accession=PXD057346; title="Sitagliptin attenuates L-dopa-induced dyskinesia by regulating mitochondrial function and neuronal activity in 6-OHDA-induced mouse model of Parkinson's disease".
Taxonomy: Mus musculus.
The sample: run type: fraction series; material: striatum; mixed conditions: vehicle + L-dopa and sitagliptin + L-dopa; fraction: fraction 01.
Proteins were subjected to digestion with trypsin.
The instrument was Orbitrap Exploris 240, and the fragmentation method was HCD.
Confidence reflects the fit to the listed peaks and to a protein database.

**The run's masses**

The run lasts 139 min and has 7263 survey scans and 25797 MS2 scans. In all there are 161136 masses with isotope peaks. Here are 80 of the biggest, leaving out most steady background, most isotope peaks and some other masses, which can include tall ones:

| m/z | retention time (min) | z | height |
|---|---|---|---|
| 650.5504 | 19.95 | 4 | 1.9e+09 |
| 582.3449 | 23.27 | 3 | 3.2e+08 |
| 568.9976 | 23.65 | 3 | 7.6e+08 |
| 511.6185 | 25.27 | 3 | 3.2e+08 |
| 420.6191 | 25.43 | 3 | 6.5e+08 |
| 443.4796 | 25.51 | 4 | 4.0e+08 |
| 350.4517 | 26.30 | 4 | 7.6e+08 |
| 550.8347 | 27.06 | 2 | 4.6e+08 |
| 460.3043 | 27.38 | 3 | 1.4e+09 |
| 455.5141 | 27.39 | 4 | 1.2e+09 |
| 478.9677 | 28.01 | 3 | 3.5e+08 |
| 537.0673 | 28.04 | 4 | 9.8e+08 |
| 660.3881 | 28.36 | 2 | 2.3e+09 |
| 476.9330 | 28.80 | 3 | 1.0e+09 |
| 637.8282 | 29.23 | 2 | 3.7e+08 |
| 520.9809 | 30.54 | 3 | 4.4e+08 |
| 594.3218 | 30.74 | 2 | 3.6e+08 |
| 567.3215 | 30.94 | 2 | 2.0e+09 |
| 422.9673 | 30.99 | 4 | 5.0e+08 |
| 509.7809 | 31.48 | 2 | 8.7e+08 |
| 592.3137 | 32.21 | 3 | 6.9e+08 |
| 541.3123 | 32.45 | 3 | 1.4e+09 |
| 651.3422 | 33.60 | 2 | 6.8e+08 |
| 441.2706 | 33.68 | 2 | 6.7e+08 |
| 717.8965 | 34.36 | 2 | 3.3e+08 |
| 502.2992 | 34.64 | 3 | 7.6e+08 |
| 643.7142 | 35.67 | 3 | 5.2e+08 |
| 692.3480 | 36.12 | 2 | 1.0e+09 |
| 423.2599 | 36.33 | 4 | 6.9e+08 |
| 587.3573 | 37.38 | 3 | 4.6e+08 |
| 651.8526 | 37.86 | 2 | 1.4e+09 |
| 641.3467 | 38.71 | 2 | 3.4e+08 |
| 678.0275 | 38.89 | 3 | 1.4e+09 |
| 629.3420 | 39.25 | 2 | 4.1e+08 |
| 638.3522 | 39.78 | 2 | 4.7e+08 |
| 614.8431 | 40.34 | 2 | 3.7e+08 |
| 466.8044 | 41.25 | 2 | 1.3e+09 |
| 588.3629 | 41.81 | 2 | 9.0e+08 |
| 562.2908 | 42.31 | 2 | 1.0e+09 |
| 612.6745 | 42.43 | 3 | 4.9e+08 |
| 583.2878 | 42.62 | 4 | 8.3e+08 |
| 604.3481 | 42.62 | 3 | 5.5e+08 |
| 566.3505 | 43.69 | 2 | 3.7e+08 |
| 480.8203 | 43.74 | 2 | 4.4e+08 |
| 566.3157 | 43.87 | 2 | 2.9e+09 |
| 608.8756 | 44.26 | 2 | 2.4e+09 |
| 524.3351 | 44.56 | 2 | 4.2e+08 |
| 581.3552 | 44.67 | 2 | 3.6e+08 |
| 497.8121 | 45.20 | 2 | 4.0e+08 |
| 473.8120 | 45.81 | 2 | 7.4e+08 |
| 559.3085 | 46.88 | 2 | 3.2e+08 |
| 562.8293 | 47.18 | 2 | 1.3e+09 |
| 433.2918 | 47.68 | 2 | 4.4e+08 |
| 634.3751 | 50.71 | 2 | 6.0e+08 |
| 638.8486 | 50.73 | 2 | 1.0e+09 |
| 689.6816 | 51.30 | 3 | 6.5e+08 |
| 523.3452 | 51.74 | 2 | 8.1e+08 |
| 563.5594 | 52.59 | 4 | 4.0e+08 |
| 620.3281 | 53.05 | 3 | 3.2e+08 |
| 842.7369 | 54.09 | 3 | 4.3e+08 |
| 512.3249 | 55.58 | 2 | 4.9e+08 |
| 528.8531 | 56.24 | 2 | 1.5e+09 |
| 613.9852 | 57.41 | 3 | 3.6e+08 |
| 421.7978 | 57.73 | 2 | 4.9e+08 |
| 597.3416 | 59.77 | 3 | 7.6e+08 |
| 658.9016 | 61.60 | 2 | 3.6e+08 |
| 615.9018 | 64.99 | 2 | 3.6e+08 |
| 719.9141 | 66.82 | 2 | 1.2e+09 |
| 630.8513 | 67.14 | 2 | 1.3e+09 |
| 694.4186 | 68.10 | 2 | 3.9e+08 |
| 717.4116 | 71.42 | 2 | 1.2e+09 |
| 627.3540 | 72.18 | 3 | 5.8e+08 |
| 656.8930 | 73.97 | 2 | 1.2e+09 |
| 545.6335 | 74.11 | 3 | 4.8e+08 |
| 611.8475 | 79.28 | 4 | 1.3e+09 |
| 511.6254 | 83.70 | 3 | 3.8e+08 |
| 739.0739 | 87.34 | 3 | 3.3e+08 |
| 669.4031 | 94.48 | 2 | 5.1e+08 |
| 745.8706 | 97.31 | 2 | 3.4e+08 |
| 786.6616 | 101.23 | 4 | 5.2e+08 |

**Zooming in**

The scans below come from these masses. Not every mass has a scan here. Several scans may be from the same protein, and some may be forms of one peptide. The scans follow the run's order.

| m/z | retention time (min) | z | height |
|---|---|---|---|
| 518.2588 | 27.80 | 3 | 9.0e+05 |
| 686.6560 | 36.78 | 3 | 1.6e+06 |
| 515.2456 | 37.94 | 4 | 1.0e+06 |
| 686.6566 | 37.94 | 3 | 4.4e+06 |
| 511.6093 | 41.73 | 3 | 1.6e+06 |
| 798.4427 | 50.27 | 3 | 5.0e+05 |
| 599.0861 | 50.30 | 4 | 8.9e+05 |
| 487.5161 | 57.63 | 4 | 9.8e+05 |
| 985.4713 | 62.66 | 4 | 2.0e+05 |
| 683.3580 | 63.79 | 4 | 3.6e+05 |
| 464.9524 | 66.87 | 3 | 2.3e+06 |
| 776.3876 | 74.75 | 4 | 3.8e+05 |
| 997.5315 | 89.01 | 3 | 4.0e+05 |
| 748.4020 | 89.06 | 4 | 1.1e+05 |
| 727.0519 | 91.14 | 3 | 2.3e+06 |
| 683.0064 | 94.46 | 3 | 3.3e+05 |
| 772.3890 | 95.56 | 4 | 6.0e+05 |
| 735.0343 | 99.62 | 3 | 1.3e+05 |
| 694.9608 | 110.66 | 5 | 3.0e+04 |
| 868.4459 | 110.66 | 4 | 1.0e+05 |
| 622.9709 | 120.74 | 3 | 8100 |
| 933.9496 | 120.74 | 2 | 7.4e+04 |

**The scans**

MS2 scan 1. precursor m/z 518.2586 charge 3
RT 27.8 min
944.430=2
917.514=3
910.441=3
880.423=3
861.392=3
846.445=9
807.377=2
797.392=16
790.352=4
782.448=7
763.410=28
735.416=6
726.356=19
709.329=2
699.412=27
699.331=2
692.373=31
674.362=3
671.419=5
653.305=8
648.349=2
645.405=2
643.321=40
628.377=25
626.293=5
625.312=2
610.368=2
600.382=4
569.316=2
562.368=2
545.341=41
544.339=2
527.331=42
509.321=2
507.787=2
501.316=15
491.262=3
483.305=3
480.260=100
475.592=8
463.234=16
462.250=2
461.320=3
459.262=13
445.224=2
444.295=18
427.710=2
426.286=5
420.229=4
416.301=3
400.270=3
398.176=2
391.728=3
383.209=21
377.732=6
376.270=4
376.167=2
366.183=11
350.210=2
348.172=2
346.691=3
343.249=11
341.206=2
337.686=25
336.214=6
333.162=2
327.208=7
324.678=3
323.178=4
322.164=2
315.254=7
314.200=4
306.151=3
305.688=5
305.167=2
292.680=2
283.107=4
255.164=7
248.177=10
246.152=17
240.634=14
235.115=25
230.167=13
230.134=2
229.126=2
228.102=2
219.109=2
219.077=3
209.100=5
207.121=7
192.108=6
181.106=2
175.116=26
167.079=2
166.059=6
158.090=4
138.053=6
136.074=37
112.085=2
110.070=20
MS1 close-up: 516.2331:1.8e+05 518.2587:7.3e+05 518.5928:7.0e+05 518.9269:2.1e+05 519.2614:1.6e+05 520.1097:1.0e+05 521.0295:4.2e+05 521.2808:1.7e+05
Top hit: (tmt)-LTTM(ox)AM(ox)YPHAR
Conf.: almost certain
Annotation: 110.070 [H immonium] | 112.085 [R-NH3 immonium] | 136.074 [Y immonium] | 158.090 [y1-NH3] | 175.116 [y1] | 181.106 [int HA-CO] | 192.108 [y3++] | 207.121 [int PH-CO] | 209.100 [int HA] | 219.077 [int M(ox)A] | 229.126 [y2-NH3] | 230.167 [tag ion] | 235.115 [int PH] | 240.634 [y4++] | 246.152 [y2] | 306.151 [int PHA] | 315.254 [a1] | 322.164 [y5++] | 343.249 [b1] | 366.183 [y3-NH3] | 383.209 [y3] | 398.176 [int YPH] | 416.301 [a2] | 426.286 [b2-H2O] | 444.295 [b2] | 462.250 [y4-H2O] | 463.234 [y4-NH3] | 480.260 [y4] | 527.331 [b3-H2O] | 545.341 [b3] | 626.293 [y5-NH3] | 628.377 [b4-CH4SO] | 643.321 [y5] | 674.362 [b4-H2O] | 692.373 [b4] | 699.412 [b5-CH4SO] | 726.356 [y6-CH4SO] | 735.416 [a5] | 763.410 [b5] | 790.352 [y6] | 797.392 [y7-CH4SO] | 846.445 [b6-CH4SO] | 861.392 [y7] | 910.441 [b6] | 944.430 [y8-CH4SO]

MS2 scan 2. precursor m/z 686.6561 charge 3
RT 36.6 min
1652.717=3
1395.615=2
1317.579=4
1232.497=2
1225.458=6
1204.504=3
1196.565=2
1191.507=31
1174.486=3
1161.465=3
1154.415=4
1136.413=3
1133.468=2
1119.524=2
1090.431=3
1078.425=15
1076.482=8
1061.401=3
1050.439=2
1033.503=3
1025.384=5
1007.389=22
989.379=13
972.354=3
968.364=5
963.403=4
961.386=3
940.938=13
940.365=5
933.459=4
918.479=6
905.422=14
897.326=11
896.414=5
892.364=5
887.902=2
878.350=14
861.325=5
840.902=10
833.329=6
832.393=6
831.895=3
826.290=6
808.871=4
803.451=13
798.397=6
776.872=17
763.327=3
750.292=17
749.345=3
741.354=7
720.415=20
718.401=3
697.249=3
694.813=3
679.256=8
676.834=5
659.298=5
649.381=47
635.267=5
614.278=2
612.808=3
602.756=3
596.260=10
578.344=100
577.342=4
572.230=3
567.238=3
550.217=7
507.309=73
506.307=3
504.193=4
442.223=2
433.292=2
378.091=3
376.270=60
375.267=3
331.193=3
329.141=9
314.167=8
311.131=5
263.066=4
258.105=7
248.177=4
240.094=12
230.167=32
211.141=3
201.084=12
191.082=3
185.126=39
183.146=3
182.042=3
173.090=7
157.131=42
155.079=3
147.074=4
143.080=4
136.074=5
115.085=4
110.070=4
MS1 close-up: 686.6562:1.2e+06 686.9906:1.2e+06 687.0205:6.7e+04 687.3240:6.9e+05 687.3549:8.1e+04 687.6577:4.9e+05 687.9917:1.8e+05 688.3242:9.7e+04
Top hit: LAEQAERYDDM(ox)AAAMK(tmt)
Conf.: almost certain
Annotation: 115.085 [int AA-CO] | 136.074 [Y immonium] | 143.080 [int AA] | 157.131 [a2] | 173.090 [int AE-CO] | 185.126 [b2] | 201.084 [int AE] | 230.167 [tag ion] | 240.094 [int EQ-H2O] | 258.105 [int EQ] | 263.066 [int DM(ox)] | 311.131 [int AEQ-H2O] | 314.167 [b3] | 329.141 [int AEQ] | 376.270 [y1] | 378.091 [int DDM(ox)] | 442.223 [b4] | 507.309 [y2] | 550.217 [int RYDD] | 578.344 [y3] | 596.260 [b10++] | 649.381 [y4] | 720.415 [y5] | 776.872 [y12-CH4SO++] | 798.397 [b7] | 803.451 [y6-CH4SO] | 808.871 [y12++] | 833.329 [b15-NH3++] | 918.479 [y7-CH4SO] | 1033.503 [y8-CH4SO] | 1076.482 [b9] | 1174.486 [b10-NH3] | 1191.507 [b10] | 1196.565 [y9-CH4SO]

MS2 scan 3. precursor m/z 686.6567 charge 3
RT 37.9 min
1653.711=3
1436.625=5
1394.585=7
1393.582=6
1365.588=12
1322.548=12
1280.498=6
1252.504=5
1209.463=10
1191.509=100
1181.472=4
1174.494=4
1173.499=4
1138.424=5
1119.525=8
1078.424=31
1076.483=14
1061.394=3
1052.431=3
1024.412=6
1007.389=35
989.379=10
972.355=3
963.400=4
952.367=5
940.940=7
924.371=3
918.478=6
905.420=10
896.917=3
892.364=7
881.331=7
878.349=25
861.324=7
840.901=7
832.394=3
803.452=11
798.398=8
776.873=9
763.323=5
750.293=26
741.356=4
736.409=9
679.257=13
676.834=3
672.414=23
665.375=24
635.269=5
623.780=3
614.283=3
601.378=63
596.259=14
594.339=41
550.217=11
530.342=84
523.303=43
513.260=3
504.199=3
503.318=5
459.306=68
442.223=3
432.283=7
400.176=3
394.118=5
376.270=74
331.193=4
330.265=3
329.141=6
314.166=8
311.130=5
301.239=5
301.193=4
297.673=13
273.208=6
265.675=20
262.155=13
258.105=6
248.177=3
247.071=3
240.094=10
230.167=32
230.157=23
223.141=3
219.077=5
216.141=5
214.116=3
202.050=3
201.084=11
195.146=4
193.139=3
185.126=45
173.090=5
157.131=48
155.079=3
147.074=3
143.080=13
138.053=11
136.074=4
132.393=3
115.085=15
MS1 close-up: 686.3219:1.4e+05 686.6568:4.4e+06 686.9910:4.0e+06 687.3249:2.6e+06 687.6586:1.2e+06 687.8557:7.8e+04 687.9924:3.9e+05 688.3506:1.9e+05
Same precursor as scan 2. A modification may sit on another residue here, which would move the fragments between the two sites. Shared peaks include scan 2's b2, b3, b4, b7, b9, b10, b10++ and y1.
Top hit: LAEQAERYDDMAAAM(ox)K(tmt)
Conf.: almost certain
Annotation: 136.074 [Y immonium] | 157.131 [a2] | 185.126 [b2] | 214.116 [int AAA] | 230.157 [y2-CH4SO++] | 230.167 [tag ion] | 262.155 [y2++] | 265.675 [y3-CH4SO++] | 297.673 [y3++] | 311.130 [int AEQ-H2O] | 314.166 [b3] | 329.141 [int AEQ] | 376.270 [y1] | 394.118 [int YDD] | 400.176 [int AEQA] | 442.223 [b4] | 459.306 [y2-CH4SO] | 513.260 [b5] | 523.303 [y2] | 530.342 [y3-CH4SO] | 550.217 [int RYDD] | 594.339 [y3] | 596.259 [b10++] | 601.378 [y4-CH4SO] | 665.375 [y4] | 672.414 [y5-CH4SO] | 736.409 [y5] | 798.398 [b7] | 803.452 [y6-CH4SO] | 918.478 [y7-CH4SO] | 1076.483 [b9] | 1173.499 [b10-H2O] | 1174.494 [b10-NH3] | 1191.509 [b10] | 1322.548 [b11] | 1365.588 [a12] | 1393.582 [b12] | 1394.585 [b12 iso1]

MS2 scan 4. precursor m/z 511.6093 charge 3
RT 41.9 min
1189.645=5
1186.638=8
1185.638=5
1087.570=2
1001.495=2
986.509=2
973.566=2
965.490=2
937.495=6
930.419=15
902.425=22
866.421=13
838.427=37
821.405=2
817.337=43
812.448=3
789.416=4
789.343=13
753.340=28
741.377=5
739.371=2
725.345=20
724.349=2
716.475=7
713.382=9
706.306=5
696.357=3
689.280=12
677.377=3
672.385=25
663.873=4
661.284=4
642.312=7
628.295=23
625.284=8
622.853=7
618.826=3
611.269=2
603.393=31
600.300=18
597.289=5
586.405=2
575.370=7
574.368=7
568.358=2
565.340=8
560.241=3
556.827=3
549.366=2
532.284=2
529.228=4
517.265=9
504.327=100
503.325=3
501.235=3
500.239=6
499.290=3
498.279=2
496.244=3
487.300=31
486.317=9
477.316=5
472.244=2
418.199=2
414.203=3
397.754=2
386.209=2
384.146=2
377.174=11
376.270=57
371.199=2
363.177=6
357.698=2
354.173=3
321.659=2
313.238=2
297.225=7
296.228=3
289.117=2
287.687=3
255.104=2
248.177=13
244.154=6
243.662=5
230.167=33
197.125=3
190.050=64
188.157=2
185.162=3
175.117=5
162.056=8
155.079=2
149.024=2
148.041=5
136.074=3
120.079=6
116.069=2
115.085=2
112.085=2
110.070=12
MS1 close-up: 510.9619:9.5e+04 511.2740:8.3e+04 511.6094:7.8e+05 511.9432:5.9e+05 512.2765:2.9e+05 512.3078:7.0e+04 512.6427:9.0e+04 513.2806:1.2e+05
Top hit: (ac)-M(ox)VDREQLVQK(tmt)
Conf.: almost certain
Annotation: 112.085 [R-NH3 immonium] | 162.056 [a1] | 190.050 [b1] | 230.167 [tag ion] | 244.154 [y2-NH3++] | 289.117 [b2] | 371.199 [int VDR] | 376.270 [y1] | 414.203 [int REQ] | 486.317 [y2-H2O] | 487.300 [y2-NH3] | 496.244 [b4-CH4SO] | 500.239 [int VDRE] | 504.327 [y2] | 529.228 [int DREQ] | 556.827 [y7-NH3++] | 560.241 [b4] | 565.340 [y7++] | 603.393 [y3] | 622.853 [y8++] | 625.284 [b5-CH4SO] | 661.284 [a5] | 663.873 [y9-NH3++] | 672.385 [y9++] | 689.280 [b5] | 716.475 [y4] | 753.340 [b6-CH4SO] | 789.343 [a6] | 817.337 [b6] | 866.421 [b7-CH4SO] | 902.425 [a7] | 930.419 [b7] | 965.490 [b8-CH4SO] | 973.566 [y6]

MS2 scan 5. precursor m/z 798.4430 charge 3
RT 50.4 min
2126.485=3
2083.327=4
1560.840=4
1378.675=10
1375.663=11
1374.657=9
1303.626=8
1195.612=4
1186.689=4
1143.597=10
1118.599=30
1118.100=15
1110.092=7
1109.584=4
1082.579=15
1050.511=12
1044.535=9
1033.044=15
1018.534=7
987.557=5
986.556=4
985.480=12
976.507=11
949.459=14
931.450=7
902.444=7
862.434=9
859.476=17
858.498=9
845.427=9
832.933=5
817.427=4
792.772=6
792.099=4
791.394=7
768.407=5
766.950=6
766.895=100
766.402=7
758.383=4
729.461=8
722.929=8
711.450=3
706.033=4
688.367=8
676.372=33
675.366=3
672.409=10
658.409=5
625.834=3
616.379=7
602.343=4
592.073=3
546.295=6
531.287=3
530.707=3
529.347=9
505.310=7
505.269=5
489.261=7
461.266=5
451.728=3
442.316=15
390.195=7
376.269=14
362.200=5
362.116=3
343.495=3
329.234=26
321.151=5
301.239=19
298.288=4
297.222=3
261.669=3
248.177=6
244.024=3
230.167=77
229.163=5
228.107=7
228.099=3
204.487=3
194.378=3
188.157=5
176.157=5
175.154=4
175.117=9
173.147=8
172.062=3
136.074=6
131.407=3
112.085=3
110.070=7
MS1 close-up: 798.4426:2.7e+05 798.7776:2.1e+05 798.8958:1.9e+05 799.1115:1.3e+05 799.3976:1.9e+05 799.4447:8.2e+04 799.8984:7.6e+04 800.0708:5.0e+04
Top hit: (tmt)-VISSIEQK(tmt)TSADGNEK(tmt)
Conf.: almost certain
Annotation: 230.167 [tag ion] | 301.239 [a1] | 329.234 [b1] | 376.269 [y1] | 442.316 [b2] | 505.310 [y2] | 529.347 [b3] | 616.379 [b4] | 672.409 [b8++] | 676.372 [y4] | 711.450 [b5-H2O] | 722.929 [b9++] | 729.461 [b5] | 768.407 [y10++] | 791.394 [y5] | 792.772 [precursor-NH3+++] | 832.933 [y11++] | 858.498 [b6] | 859.476 [b12++] | 862.434 [y6] | 931.450 [y7-H2O] | 949.459 [y7] | 976.507 [y14++] | 986.556 [b7] | 987.557 [b7 iso1] | 1033.044 [y15++] | 1050.511 [y8]

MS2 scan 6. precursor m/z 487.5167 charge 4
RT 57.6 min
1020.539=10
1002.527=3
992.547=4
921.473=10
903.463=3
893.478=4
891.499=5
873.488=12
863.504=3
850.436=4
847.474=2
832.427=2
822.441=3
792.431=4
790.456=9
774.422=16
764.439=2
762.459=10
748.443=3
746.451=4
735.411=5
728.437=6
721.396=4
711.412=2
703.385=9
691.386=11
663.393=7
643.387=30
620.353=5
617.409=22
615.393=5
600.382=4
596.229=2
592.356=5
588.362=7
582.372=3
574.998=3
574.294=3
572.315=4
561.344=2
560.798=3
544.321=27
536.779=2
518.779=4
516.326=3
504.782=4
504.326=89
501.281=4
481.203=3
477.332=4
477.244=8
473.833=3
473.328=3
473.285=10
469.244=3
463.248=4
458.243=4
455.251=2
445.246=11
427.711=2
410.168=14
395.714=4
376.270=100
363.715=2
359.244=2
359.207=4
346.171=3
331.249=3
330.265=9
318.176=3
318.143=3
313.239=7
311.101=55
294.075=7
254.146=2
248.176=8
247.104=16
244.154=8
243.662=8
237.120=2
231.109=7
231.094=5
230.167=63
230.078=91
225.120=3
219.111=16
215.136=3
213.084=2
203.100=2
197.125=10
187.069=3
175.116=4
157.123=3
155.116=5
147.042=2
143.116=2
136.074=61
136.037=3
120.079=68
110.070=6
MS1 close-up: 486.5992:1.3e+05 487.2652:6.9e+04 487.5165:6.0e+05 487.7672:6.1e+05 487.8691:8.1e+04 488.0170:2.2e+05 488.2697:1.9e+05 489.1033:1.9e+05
Top hit: unknown

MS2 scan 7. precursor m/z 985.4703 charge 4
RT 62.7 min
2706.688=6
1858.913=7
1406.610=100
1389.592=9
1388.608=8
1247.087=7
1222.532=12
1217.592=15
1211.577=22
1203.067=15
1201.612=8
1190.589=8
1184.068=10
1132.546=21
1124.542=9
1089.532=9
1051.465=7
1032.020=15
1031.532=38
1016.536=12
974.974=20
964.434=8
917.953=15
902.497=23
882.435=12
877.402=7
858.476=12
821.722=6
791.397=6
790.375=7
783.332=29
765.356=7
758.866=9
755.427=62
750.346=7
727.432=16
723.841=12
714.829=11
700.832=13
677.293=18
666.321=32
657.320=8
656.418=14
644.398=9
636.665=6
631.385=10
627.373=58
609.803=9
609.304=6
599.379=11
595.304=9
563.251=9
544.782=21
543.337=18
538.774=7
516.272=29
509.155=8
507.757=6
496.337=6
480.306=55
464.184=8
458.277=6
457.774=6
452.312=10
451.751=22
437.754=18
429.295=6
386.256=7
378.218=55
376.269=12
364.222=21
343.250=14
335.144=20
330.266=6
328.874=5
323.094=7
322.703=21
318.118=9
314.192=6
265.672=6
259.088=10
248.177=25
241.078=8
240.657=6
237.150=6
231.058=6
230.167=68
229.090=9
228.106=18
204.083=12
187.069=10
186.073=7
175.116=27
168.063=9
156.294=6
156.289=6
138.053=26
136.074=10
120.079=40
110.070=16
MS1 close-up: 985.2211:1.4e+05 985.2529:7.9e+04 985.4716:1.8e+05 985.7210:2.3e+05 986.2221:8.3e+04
Top hit: (tmt)-LHFQFEGENNAGTSDLNAK(tmt)PSGNSSSLNVEC(cam)R picked at isotope +1
Conf.: highly likely
Could also be: (tmt)-LHFQFEGENN(deam)AGTSDLNAK(tmt)PSGNSSSLNVEC(cam)R [less likely]
Deamidation and a 13C precursor both add about 1 Da.
Annotation, assuming the first: 110.070 [H immonium] | 120.079 [F immonium] | 175.116 [y1] | 187.069 [int EG] | 229.090 [int NN] | 230.167 [tag ion] | 240.657 [b2++] | 314.192 [b3++] | 318.118 [y2-NH3] | 335.144 [y2] | 343.250 [b1] | 378.218 [b4++] | 429.295 [int AK(tmt)] | 451.751 [b5++] | 452.312 [a2] | 464.184 [y3] | 480.306 [b2] | 507.757 [b6-NH3++] | 516.272 [b6++] | 543.337 [int NAK(tmt)] | 544.782 [b7++] | 563.251 [y4] | 599.379 [a3] | 609.304 [b8++] | 609.803 [b8++ iso1] | 627.373 [b3] | 656.418 [int LNAK(tmt)] | 657.320 [b9-H2O++] | 666.321 [b9++] | 677.293 [y5] | 714.829 [b10-NH3++] | 727.432 [a4] | 750.346 [b11-NH3++] | 755.427 [b4] | 758.866 [b11++] | 790.375 [y6] | 877.402 [y7] | 882.435 [y14++] | 902.497 [b5] | 917.953 [y15++] | 964.434 [y8] | 974.974 [y16++] | 1031.532 [b6] | 1051.465 [y9] | 1132.546 [y19++] | 1203.067 [y21-NH3++] | 1211.577 [y21++] | 1217.592 [b8] | 1222.532 [y11] | 1247.087 [y22++] | 1388.608 [y13-H2O] | 1389.592 [y13-NH3] | 1406.610 [y13]

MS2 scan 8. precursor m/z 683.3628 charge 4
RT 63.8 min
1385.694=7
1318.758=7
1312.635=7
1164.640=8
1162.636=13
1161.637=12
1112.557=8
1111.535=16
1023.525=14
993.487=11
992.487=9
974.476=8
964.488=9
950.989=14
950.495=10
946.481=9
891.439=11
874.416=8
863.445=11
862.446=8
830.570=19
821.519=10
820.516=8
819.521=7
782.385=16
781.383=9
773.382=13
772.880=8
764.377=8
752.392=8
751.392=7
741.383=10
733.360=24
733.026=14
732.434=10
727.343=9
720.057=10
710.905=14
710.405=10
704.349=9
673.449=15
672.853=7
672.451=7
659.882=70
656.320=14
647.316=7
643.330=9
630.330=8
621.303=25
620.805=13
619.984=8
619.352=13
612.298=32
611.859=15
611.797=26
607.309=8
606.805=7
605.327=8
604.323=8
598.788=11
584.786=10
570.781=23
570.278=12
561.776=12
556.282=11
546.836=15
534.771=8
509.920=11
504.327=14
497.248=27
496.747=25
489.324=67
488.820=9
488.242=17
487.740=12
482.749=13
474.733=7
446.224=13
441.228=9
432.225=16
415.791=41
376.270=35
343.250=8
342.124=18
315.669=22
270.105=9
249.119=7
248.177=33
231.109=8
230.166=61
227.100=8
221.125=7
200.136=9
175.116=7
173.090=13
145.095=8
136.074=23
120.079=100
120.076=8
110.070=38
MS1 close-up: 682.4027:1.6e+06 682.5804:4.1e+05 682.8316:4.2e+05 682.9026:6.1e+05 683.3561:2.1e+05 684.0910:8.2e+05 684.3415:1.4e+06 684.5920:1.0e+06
Top hit: (tmt)-REDGGFTFTATPEDFPK(tmt)K(tmt)
Conf.: almost certain
Annotation: 120.079 [F immonium] | 145.095 [int TA-CO] | 173.090 [int TA] | 221.125 [int FT-CO] | 227.100 [int PE] | 230.166 [tag ion] | 231.109 [int FT-H2O] | 249.119 [int FT] | 315.669 [b3++] | 342.124 [int PED] | 376.270 [y1] | 415.791 [y3++] | 446.224 [b6++] | 487.740 [b7-H2O++] | 489.324 [y4++] | 496.747 [b7++] | 497.248 [b7++ iso1] | 546.836 [y5++] | 570.278 [b8++] | 611.797 [b9-H2O++] | 612.298 [b9-H2O++ iso1] | 620.805 [b9++] | 630.330 [b3] | 647.316 [b10-H2O++] | 656.320 [b10++] | 659.882 [y7++] | 710.405 [y8++] | 710.905 [y8++ iso1] | 727.343 [b5-NH3] | 830.570 [y3] | 863.445 [a6] | 874.416 [b6-NH3] | 891.439 [b6] | 964.488 [a7] | 974.476 [b7-H2O] | 992.487 [b7] | 993.487 [b7 iso1] | 1318.758 [y7]

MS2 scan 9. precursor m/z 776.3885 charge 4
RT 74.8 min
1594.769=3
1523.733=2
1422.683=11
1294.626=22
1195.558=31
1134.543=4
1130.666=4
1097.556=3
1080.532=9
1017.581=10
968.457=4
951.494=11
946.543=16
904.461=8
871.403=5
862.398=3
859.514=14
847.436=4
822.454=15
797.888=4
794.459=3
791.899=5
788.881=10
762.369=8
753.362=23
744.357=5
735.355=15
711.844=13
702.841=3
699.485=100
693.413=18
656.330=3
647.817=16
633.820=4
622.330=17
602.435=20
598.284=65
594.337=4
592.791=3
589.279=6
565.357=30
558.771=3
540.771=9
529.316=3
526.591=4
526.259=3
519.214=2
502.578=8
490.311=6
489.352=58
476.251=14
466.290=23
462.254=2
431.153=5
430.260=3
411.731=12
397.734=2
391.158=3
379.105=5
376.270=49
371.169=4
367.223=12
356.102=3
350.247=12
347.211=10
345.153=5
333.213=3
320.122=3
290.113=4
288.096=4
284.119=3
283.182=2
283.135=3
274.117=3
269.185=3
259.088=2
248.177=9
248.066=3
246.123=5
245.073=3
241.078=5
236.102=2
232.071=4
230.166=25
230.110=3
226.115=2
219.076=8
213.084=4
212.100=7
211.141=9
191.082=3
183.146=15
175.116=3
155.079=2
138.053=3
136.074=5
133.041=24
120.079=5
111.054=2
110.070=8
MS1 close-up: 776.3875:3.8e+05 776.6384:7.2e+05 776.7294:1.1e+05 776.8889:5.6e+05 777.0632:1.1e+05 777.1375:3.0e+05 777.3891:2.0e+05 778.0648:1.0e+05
Top hit: (tmt)-HVVQEEEDVQTAM(ox)AC(cam)LASC(cam)PLLK(tmt)
Conf.: almost certain
Annotation: 110.070 [H immonium] | 133.041 [C(cam) immonium] | 183.146 [int PL-CO] | 191.082 [int AM(ox)-CO] | 211.141 [int PL] | 212.100 [int QT-H2O] | 219.076 [int AM(ox)] | 230.110 [int QT] | 230.166 [tag ion] | 232.071 [int AC(cam)] | 241.078 [int EE-H2O] | 245.073 [int ED] | 246.123 [int C(cam)L-CO] | 248.066 [int SC(cam)] | 259.088 [int EE] | 274.117 [int C(cam)L] | 283.182 [b3++] | 290.113 [int AM(ox)A] | 320.122 [int TAM(ox)] | 345.153 [int AC(cam)L] | 347.211 [b4++] | 350.247 [y4++] | 367.223 [b1] | 371.169 [int C(cam)PL] | 376.270 [y1] | 379.105 [int M(ox)AC(cam)] | 391.158 [int TAM(ox)A] | 411.731 [b5++] | 430.260 [y5++] | 466.290 [b2] | 476.251 [b6++] | 489.352 [y2] | 540.771 [b7++] | 565.357 [b3] | 589.279 [b8-H2O++] | 598.284 [b8++] | 602.435 [y3] | 647.817 [b9++] | 693.413 [b4] | 699.485 [y4] | 702.841 [b10-H2O++] | 711.844 [b10++] | 753.362 [b11-H2O++] | 762.369 [b11++] | 788.881 [b12-H2O++] | 794.459 [a5] | 797.888 [b12++] | 822.454 [b5] | 859.514 [y5] | 862.398 [b13-H2O++] | 871.403 [b13++] | 946.543 [y6] | 951.494 [b6] | 1017.581 [y7] | 1080.532 [b7] | 1130.666 [y8] | 1195.558 [b8] | 1294.626 [b9] | 1422.683 [b10] | 1523.733 [b11] | 1594.769 [b12]

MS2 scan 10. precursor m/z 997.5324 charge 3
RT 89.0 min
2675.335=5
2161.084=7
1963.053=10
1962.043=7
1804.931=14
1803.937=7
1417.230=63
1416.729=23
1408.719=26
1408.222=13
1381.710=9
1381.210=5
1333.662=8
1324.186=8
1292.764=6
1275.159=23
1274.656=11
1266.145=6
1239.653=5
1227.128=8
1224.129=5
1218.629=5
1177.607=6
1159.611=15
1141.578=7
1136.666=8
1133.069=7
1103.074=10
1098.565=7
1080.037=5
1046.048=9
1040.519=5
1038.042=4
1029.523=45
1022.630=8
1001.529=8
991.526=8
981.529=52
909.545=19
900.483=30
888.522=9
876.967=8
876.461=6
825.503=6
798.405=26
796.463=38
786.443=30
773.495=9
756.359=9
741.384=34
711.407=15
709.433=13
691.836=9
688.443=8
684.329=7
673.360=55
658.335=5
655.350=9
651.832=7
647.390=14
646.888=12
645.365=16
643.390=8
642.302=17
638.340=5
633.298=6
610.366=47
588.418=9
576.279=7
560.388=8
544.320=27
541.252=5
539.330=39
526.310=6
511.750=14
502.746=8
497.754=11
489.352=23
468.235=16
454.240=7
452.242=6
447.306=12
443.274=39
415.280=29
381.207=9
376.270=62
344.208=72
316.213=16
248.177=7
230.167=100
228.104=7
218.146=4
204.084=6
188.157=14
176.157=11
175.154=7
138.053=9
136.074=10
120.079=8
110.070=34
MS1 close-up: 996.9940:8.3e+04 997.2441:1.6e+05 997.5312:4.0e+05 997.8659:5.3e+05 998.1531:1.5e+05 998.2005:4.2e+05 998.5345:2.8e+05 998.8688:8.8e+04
Top hit: (tmt)-NVTELNEPLSNEERNLLSVAYK(tmt)
Conf.: almost certain
Annotation: 136.074 [Y immonium] | 230.167 [tag ion] | 316.213 [a1] | 344.208 [b1] | 376.270 [y1] | 415.280 [a2] | 443.274 [b2] | 526.310 [b3-H2O] | 539.330 [y2] | 541.252 [int PLSNE] | 544.320 [b3] | 610.366 [y3] | 645.365 [a4] | 646.888 [y9++] | 647.390 [y9++ iso1] | 655.350 [b4-H2O] | 673.360 [b4] | 709.433 [y4] | 711.407 [y10++] | 786.443 [b5] | 796.463 [y5] | 876.461 [y13++] | 876.967 [y13++ iso1] | 900.483 [b6] | 909.545 [y6] | 981.529 [y15++] | 991.526 [precursor-H2O+++] | 1001.529 [a7] | 1022.630 [y7] | 1029.523 [b7] | 1046.048 [y16++] | 1103.074 [y17++] | 1133.069 [b18-NH3++] | 1136.666 [y8] | 1141.578 [b18++] | 1159.611 [y18++] | 1224.129 [y19++] | 1239.653 [b9] | 1266.145 [y20-NH3++] | 1274.656 [y20++] | 1275.159 [y20++ iso1] | 1292.764 [y9] | 1324.186 [y21++] | 1962.043 [y15] | 1963.053 [y15 iso1]

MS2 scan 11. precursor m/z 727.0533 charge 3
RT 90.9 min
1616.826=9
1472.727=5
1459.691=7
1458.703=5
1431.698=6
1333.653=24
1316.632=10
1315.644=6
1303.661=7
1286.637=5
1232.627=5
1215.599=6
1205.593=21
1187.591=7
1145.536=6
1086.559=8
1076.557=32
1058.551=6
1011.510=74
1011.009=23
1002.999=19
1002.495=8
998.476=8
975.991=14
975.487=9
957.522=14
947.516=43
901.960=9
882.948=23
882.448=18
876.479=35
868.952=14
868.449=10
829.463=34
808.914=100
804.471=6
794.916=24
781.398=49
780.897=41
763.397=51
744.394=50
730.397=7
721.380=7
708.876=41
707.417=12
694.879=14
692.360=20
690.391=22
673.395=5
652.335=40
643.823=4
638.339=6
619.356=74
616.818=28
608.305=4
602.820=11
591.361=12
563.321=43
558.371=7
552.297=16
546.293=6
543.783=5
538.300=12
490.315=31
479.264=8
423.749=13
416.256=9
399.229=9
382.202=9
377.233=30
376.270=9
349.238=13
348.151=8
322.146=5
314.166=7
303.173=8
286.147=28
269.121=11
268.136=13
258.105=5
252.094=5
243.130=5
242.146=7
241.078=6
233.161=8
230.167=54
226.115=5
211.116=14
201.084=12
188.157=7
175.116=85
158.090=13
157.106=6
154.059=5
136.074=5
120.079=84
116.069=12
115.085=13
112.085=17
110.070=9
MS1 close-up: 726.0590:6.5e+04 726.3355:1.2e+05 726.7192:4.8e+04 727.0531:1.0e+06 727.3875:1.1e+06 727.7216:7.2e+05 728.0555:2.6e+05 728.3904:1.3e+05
Top hit: (tmt)-FLEARQEEALAEFLQR
Conf.: almost certain
Annotation: 112.085 [R-NH3 immonium] | 120.079 [F immonium] | 157.106 [y1-H2O] | 158.090 [y1-NH3] | 175.116 [y1] | 201.084 [int EA] | 230.167 [tag ion] | 242.146 [int LQ] | 243.130 [int LE] | 258.105 [int QE] | 286.147 [y2-NH3] | 303.173 [y2] | 314.166 [int LEA] | 348.151 [int AEF] | 349.238 [a1] | 377.233 [b1] | 382.202 [y6++] | 399.229 [y3-NH3] | 416.256 [y3] | 423.749 [b5++] | 479.264 [b6-NH3++] | 490.315 [b2] | 543.783 [b7-NH3++] | 546.293 [y4-NH3] | 552.297 [b7++] | 563.321 [y4] | 591.361 [a3] | 608.305 [b8-NH3++] | 616.818 [b8++] | 619.356 [b3] | 643.823 [b9-NH3++] | 652.335 [b9++] | 690.391 [b4] | 692.360 [y5] | 708.876 [b10++] | 721.380 [precursor-NH3+++] | 744.394 [b11++] | 763.397 [y6] | 780.897 [y13++] | 781.398 [y13++ iso1] | 808.914 [b12++] | 829.463 [b5-NH3] | 876.479 [y7] | 882.448 [b13++] | 882.948 [b13++ iso1] | 901.960 [y15++] | 947.516 [y8] | 957.522 [b6-NH3] | 1058.551 [y9-H2O] | 1076.557 [y9] | 1086.559 [b7-NH3] | 1187.591 [y10-H2O] | 1205.593 [y10] | 1215.599 [b8-NH3] | 1232.627 [b8] | 1286.637 [b9-NH3] | 1303.661 [b9] | 1315.644 [y11-H2O] | 1316.632 [y11-NH3] | 1333.653 [y11] | 1472.727 [y12-NH3] | 1616.826 [b12]

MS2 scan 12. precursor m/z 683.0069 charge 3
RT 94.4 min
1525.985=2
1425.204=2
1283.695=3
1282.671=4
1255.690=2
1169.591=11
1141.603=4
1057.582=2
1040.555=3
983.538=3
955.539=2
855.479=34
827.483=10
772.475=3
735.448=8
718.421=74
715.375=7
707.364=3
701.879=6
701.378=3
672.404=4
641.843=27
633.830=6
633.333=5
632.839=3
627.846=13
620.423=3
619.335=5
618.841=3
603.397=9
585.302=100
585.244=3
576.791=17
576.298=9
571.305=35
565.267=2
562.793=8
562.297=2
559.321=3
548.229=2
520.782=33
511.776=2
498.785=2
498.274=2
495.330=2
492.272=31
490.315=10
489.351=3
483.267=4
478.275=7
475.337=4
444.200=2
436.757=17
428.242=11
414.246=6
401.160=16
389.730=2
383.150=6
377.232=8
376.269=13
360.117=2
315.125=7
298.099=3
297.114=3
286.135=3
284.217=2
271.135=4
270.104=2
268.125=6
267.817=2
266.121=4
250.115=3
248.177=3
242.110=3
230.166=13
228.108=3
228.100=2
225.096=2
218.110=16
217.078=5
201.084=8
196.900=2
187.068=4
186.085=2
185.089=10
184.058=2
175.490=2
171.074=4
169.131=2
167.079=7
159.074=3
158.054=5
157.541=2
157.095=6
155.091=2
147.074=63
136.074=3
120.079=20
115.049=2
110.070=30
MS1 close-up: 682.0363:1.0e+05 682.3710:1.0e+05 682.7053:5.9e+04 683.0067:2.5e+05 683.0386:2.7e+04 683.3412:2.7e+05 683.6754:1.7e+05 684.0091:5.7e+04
Top hit: (tmt)-FLLDHQGELFPSTDAQ
Conf.: almost certain
Annotation: 110.070 [H immonium] | 120.079 [F immonium] | 147.074 [y1] | 157.095 [int PS-CO] | 159.074 [int GE-CO] | 167.079 [int PS-H2O] | 185.089 [int PS] | 186.085 [int QG] | 187.068 [int GE] | 201.084 [y2-NH3] | 217.078 [int TD] | 218.110 [y2] | 230.166 [tag ion] | 266.121 [int HQ] | 268.125 [int PST-H2O] | 286.135 [int PST] | 315.125 [y3-H2O] | 377.232 [b1] | 401.160 [int PSTD] | 428.242 [b5++] | 483.267 [b6-H2O++] | 490.315 [b2] | 492.272 [b6++] | 511.776 [b7-H2O++] | 520.782 [b7++] | 576.298 [b8-H2O++] | 576.791 [b8-NH3++] | 585.302 [b8++] | 603.397 [b3] | 632.839 [b9-H2O++] | 633.333 [b9-NH3++] | 633.830 [b9-NH3++ iso1] | 641.843 [b9++] | 715.375 [b10++] | 718.421 [b4] | 827.483 [a5] | 855.479 [b5] | 955.539 [a6] | 983.538 [b6] | 1040.555 [b7] | 1141.603 [a8] | 1169.591 [b8] | 1282.671 [b9]

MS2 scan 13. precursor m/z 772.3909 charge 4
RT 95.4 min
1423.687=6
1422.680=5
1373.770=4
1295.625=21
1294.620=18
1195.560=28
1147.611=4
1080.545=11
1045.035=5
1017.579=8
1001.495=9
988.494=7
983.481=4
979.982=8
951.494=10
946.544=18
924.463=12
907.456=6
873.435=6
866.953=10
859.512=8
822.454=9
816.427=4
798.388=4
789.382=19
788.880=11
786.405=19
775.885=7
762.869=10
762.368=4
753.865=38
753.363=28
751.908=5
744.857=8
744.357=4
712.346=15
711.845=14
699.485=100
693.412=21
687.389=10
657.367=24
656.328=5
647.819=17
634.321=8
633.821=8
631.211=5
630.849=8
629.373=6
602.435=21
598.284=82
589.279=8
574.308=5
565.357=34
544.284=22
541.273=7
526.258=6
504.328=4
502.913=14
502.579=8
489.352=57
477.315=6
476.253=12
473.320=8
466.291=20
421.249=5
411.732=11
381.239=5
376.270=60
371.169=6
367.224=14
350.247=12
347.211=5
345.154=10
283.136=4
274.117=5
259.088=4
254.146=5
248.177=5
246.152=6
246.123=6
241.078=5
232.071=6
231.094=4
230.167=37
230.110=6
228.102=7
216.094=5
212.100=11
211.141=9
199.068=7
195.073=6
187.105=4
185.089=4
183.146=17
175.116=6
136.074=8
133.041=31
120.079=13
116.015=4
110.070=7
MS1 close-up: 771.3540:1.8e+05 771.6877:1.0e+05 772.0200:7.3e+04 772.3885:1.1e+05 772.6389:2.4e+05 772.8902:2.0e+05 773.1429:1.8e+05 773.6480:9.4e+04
Against scan 9, this peptide measures about 15.99 Da lighter. The peaks in common include scan 9's y1, y2, y3, y4, y4++, y5, y6 and y7.
Top hit: (tmt)-HVVQEEEDVQTAMAC(cam)LASC(cam)PLLK(tmt)
Conf.: almost certain
Annotation: 110.070 [H immonium] | 133.041 [C(cam) immonium] | 183.146 [int PL-CO] | 211.141 [int PL] | 212.100 [int QT-H2O] | 230.110 [int QT] | 230.167 [tag ion] | 231.094 [int EE-CO] | 232.071 [int AC(cam)] | 241.078 [int EE-H2O] | 246.123 [int C(cam)L-CO] | 259.088 [int EE] | 274.117 [int C(cam)L] | 345.154 [int AC(cam)L] | 347.211 [b4++] | 350.247 [y4++] | 367.224 [b1] | 371.169 [int C(cam)PL] | 376.270 [y1] | 411.732 [b5++] | 466.291 [b2] | 476.253 [b6++] | 489.352 [y2] | 565.357 [b3] | 589.279 [b8-H2O++] | 598.284 [b8++] | 602.435 [y3] | 647.819 [b9++] | 693.412 [b4] | 699.485 [y4] | 711.845 [b10++] | 712.346 [b10++ iso1] | 753.363 [b11-H2O++] | 753.865 [b11-H2O++ iso1] | 762.368 [b11++] | 788.880 [b12-H2O++] | 789.382 [b12-H2O++ iso1] | 822.454 [b5] | 859.512 [y5] | 946.544 [y6] | 951.494 [b6] | 1017.579 [y7] | 1080.545 [b7] | 1195.560 [b8] | 1294.620 [b9] | 1295.625 [b9 iso1] | 1422.680 [b10] | 1423.687 [b10 iso1]

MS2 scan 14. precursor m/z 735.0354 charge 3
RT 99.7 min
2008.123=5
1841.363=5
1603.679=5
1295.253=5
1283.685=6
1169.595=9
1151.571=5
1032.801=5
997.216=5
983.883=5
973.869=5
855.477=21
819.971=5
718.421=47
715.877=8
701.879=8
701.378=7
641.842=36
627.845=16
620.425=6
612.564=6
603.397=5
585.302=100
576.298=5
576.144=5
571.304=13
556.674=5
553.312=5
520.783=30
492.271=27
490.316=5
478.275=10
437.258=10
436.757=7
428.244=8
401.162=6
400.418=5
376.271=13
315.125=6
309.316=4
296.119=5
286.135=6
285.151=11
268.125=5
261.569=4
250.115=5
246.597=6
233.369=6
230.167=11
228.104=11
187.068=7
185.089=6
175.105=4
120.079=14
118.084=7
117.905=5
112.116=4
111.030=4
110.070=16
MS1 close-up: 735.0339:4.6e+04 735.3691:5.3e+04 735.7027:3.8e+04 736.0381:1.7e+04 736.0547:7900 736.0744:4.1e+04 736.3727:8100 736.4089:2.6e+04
Against scan 12, this peptide measures about 156.09 Da heavier. Shared peaks include that scan's b4, b5, b5++, b6++, b7++, b8, b8++ and b9++.
Top hit: (tmt)-FLLDHQGELFPSTDAQGV
Conf.: almost certain
Annotation: 110.070 [H immonium] | 118.084 [y1] | 120.079 [F immonium] | 175.105 [y2] | 185.089 [int PS] | 187.068 [int GE] | 230.167 [tag ion] | 285.151 [y3-H2O] | 286.135 [y3-NH3] | 315.125 [int QGE] | 401.162 [int PSTD] | 428.244 [b5++] | 490.316 [b2] | 492.271 [b6++] | 520.783 [b7++] | 576.298 [b8-H2O++] | 585.302 [b8++] | 603.397 [b3] | 641.842 [b9++] | 718.421 [b4] | 855.477 [b5] | 1169.595 [b8]

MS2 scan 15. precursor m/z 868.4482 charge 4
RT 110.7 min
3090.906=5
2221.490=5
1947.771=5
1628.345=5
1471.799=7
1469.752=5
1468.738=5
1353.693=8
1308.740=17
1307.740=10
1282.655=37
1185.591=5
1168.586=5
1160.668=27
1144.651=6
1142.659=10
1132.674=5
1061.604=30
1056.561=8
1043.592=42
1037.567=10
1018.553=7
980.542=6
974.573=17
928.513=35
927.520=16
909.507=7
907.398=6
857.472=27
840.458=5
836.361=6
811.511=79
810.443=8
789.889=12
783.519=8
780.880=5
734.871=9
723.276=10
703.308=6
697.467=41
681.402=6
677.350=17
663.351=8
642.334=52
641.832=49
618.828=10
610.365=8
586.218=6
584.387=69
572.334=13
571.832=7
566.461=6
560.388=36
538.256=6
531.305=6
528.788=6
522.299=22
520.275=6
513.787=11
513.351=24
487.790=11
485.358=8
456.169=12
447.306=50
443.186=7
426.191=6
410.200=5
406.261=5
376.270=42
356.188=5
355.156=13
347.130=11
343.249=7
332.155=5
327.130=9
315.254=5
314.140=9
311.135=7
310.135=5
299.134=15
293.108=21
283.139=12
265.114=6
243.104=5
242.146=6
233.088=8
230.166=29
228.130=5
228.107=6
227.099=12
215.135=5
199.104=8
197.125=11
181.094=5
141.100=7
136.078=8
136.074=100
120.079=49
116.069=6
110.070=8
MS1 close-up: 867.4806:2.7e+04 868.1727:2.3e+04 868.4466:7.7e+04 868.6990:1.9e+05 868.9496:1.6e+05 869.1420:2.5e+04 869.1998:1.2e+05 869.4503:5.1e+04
Top hit: (tmt)-LGLALNYSVFYYEIQNAPEQAC(cam)HLAK(tmt)
Conf.: almost certain
Annotation: 110.070 [H immonium] | 120.079 [F immonium] | 136.074 [Y immonium] | 199.104 [int PE-CO] | 227.099 [int PE] | 228.130 [int LN] | 230.166 [tag ion] | 242.146 [int IQ] | 243.104 [int QN] | 265.114 [int YE-CO] | 283.139 [int FY-CO] | 293.108 [int YE] | 299.134 [int YY-CO] | 311.135 [int FY] | 314.140 [int QNA] | 315.254 [a1] | 327.130 [int YY] | 343.249 [b1] | 355.156 [int PEQ] | 356.188 [int IQN] | 376.270 [y1] | 410.200 [int VFY] | 426.191 [int APEQ] | 447.306 [y2] | 456.169 [int YYE] | 485.358 [a3] | 513.351 [b3] | 520.275 [y7-NH3++] | 528.788 [y7++] | 560.388 [y3] | 584.387 [b4] | 586.218 [int PEQAC(cam)] | 641.832 [y9++] | 642.334 [y9++ iso1] | 677.350 [y10++] | 697.467 [b5] | 723.276 [int PEQAC(cam)H] | 783.519 [a6] | 789.889 [y12-NH3++] | 811.511 [b6] | 857.472 [y5] | 928.513 [y6] | 974.573 [b7] | 1043.592 [b8-H2O] | 1056.561 [y7] | 1061.604 [b8] | 1132.674 [a9] | 1142.659 [b9-H2O] | 1160.668 [b9] | 1168.586 [y8-NH3] | 1282.655 [y9] | 1307.740 [b10] | 1353.693 [y10]

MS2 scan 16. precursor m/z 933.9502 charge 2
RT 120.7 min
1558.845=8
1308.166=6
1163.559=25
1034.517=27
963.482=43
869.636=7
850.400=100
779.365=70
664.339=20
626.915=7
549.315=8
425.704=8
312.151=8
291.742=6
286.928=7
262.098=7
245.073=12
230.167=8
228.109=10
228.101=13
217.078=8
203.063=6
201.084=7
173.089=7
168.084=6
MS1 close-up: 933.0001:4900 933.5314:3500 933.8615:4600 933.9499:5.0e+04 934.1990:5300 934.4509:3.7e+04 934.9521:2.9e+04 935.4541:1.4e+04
Top hit: (tmt)-TAFDDAIAELDTLNE
Conf.: almost certain
Annotation: 173.089 [int AE-CO] | 201.084 [int AE] | 217.078 [int DT] | 230.167 [tag ion] | 245.073 [y2-NH3] | 262.098 [y2] | 549.315 [b3] | 664.339 [b4] | 779.365 [b5] | 850.400 [b6] | 963.482 [b7] | 1034.517 [b8] | 1163.559 [b9]

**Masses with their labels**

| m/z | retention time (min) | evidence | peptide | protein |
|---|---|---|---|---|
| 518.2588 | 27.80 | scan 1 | (tmt)-LTTM(ox)AM(ox)YPHAR | Rhot1 |
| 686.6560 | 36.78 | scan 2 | LAEQAERYDDM(ox)AAAMK(tmt) | Ywhag (or a close relative) |
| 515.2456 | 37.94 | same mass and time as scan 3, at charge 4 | LAEQAERYDDMAAAM(ox)K(tmt) | Ywhag (or a close relative) |
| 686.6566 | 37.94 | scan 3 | LAEQAERYDDMAAAM(ox)K(tmt) | Ywhag (or a close relative) |
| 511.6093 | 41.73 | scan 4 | (ac)-M(ox)VDREQLVQK(tmt) | Ywhag |
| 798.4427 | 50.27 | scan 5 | (tmt)-VISSIEQK(tmt)TSADGNEK(tmt) | Ywhag |
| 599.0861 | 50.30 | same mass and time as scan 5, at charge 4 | (tmt)-VISSIEQK(tmt)TSADGNEK(tmt) | Ywhag |
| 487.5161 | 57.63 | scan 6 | no label | - |
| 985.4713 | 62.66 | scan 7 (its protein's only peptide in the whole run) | (tmt)-LHFQFEGENNAGTSDLNAK(tmt)PSGNSSSLNVEC(cam)R picked at isotope +1 | Parg (rests on one peptide) |
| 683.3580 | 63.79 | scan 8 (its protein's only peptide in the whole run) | (tmt)-REDGGFTFTATPEDFPK(tmt)K(tmt) | Tbl2 (rests on one peptide) |
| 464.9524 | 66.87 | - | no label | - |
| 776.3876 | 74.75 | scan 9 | (tmt)-HVVQEEEDVQTAM(ox)AC(cam)LASC(cam)PLLK(tmt) | Vps18 |
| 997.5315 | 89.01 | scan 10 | (tmt)-NVTELNEPLSNEERNLLSVAYK(tmt) | Ywhag |
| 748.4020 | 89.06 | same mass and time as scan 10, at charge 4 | (tmt)-NVTELNEPLSNEERNLLSVAYK(tmt) | Ywhag |
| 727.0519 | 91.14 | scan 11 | (tmt)-FLEARQEEALAEFLQR | Vps18 |
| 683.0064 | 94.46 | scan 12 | (tmt)-FLLDHQGELFPSTDAQ | Arhgap1 |
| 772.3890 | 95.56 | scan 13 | (tmt)-HVVQEEEDVQTAMAC(cam)LASC(cam)PLLK(tmt) | Vps18 |
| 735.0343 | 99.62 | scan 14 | (tmt)-FLLDHQGELFPSTDAQGV | Arhgap1 |
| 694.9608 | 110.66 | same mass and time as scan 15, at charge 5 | (tmt)-LGLALNYSVFYYEIQNAPEQAC(cam)HLAK(tmt) | Ywhag |
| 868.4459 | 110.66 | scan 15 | (tmt)-LGLALNYSVFYYEIQNAPEQAC(cam)HLAK(tmt) | Ywhag |
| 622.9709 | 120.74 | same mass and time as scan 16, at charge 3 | (tmt)-TAFDDAIAELDTLNE | Ywhag |
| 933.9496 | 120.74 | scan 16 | (tmt)-TAFDDAIAELDTLNE | Ywhag |

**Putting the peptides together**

- Scans 2, 3, 4, 5, 10, 15 and 16: 6 peptides of 14-3-3 protein gamma (Ywhag, P61982). These scans cover residues 1-10, 13-50, 62-77 and 173-213 of its 247 residues. 1 of the peptides could also come from a close relative.
- Scans 9, 11 and 13: 2 peptides of Vacuolar protein sorting-associated protein 18 homolog (Vps18, Q8R307). These scans cover residues 460-475 and 762-784 of its 973 residues.
- Scans 12 and 14: 2 peptides of Rho GTPase-activating protein 1 (Arhgap1, Q5FWK3). These scans cover residues 422-439 of its 439 residues.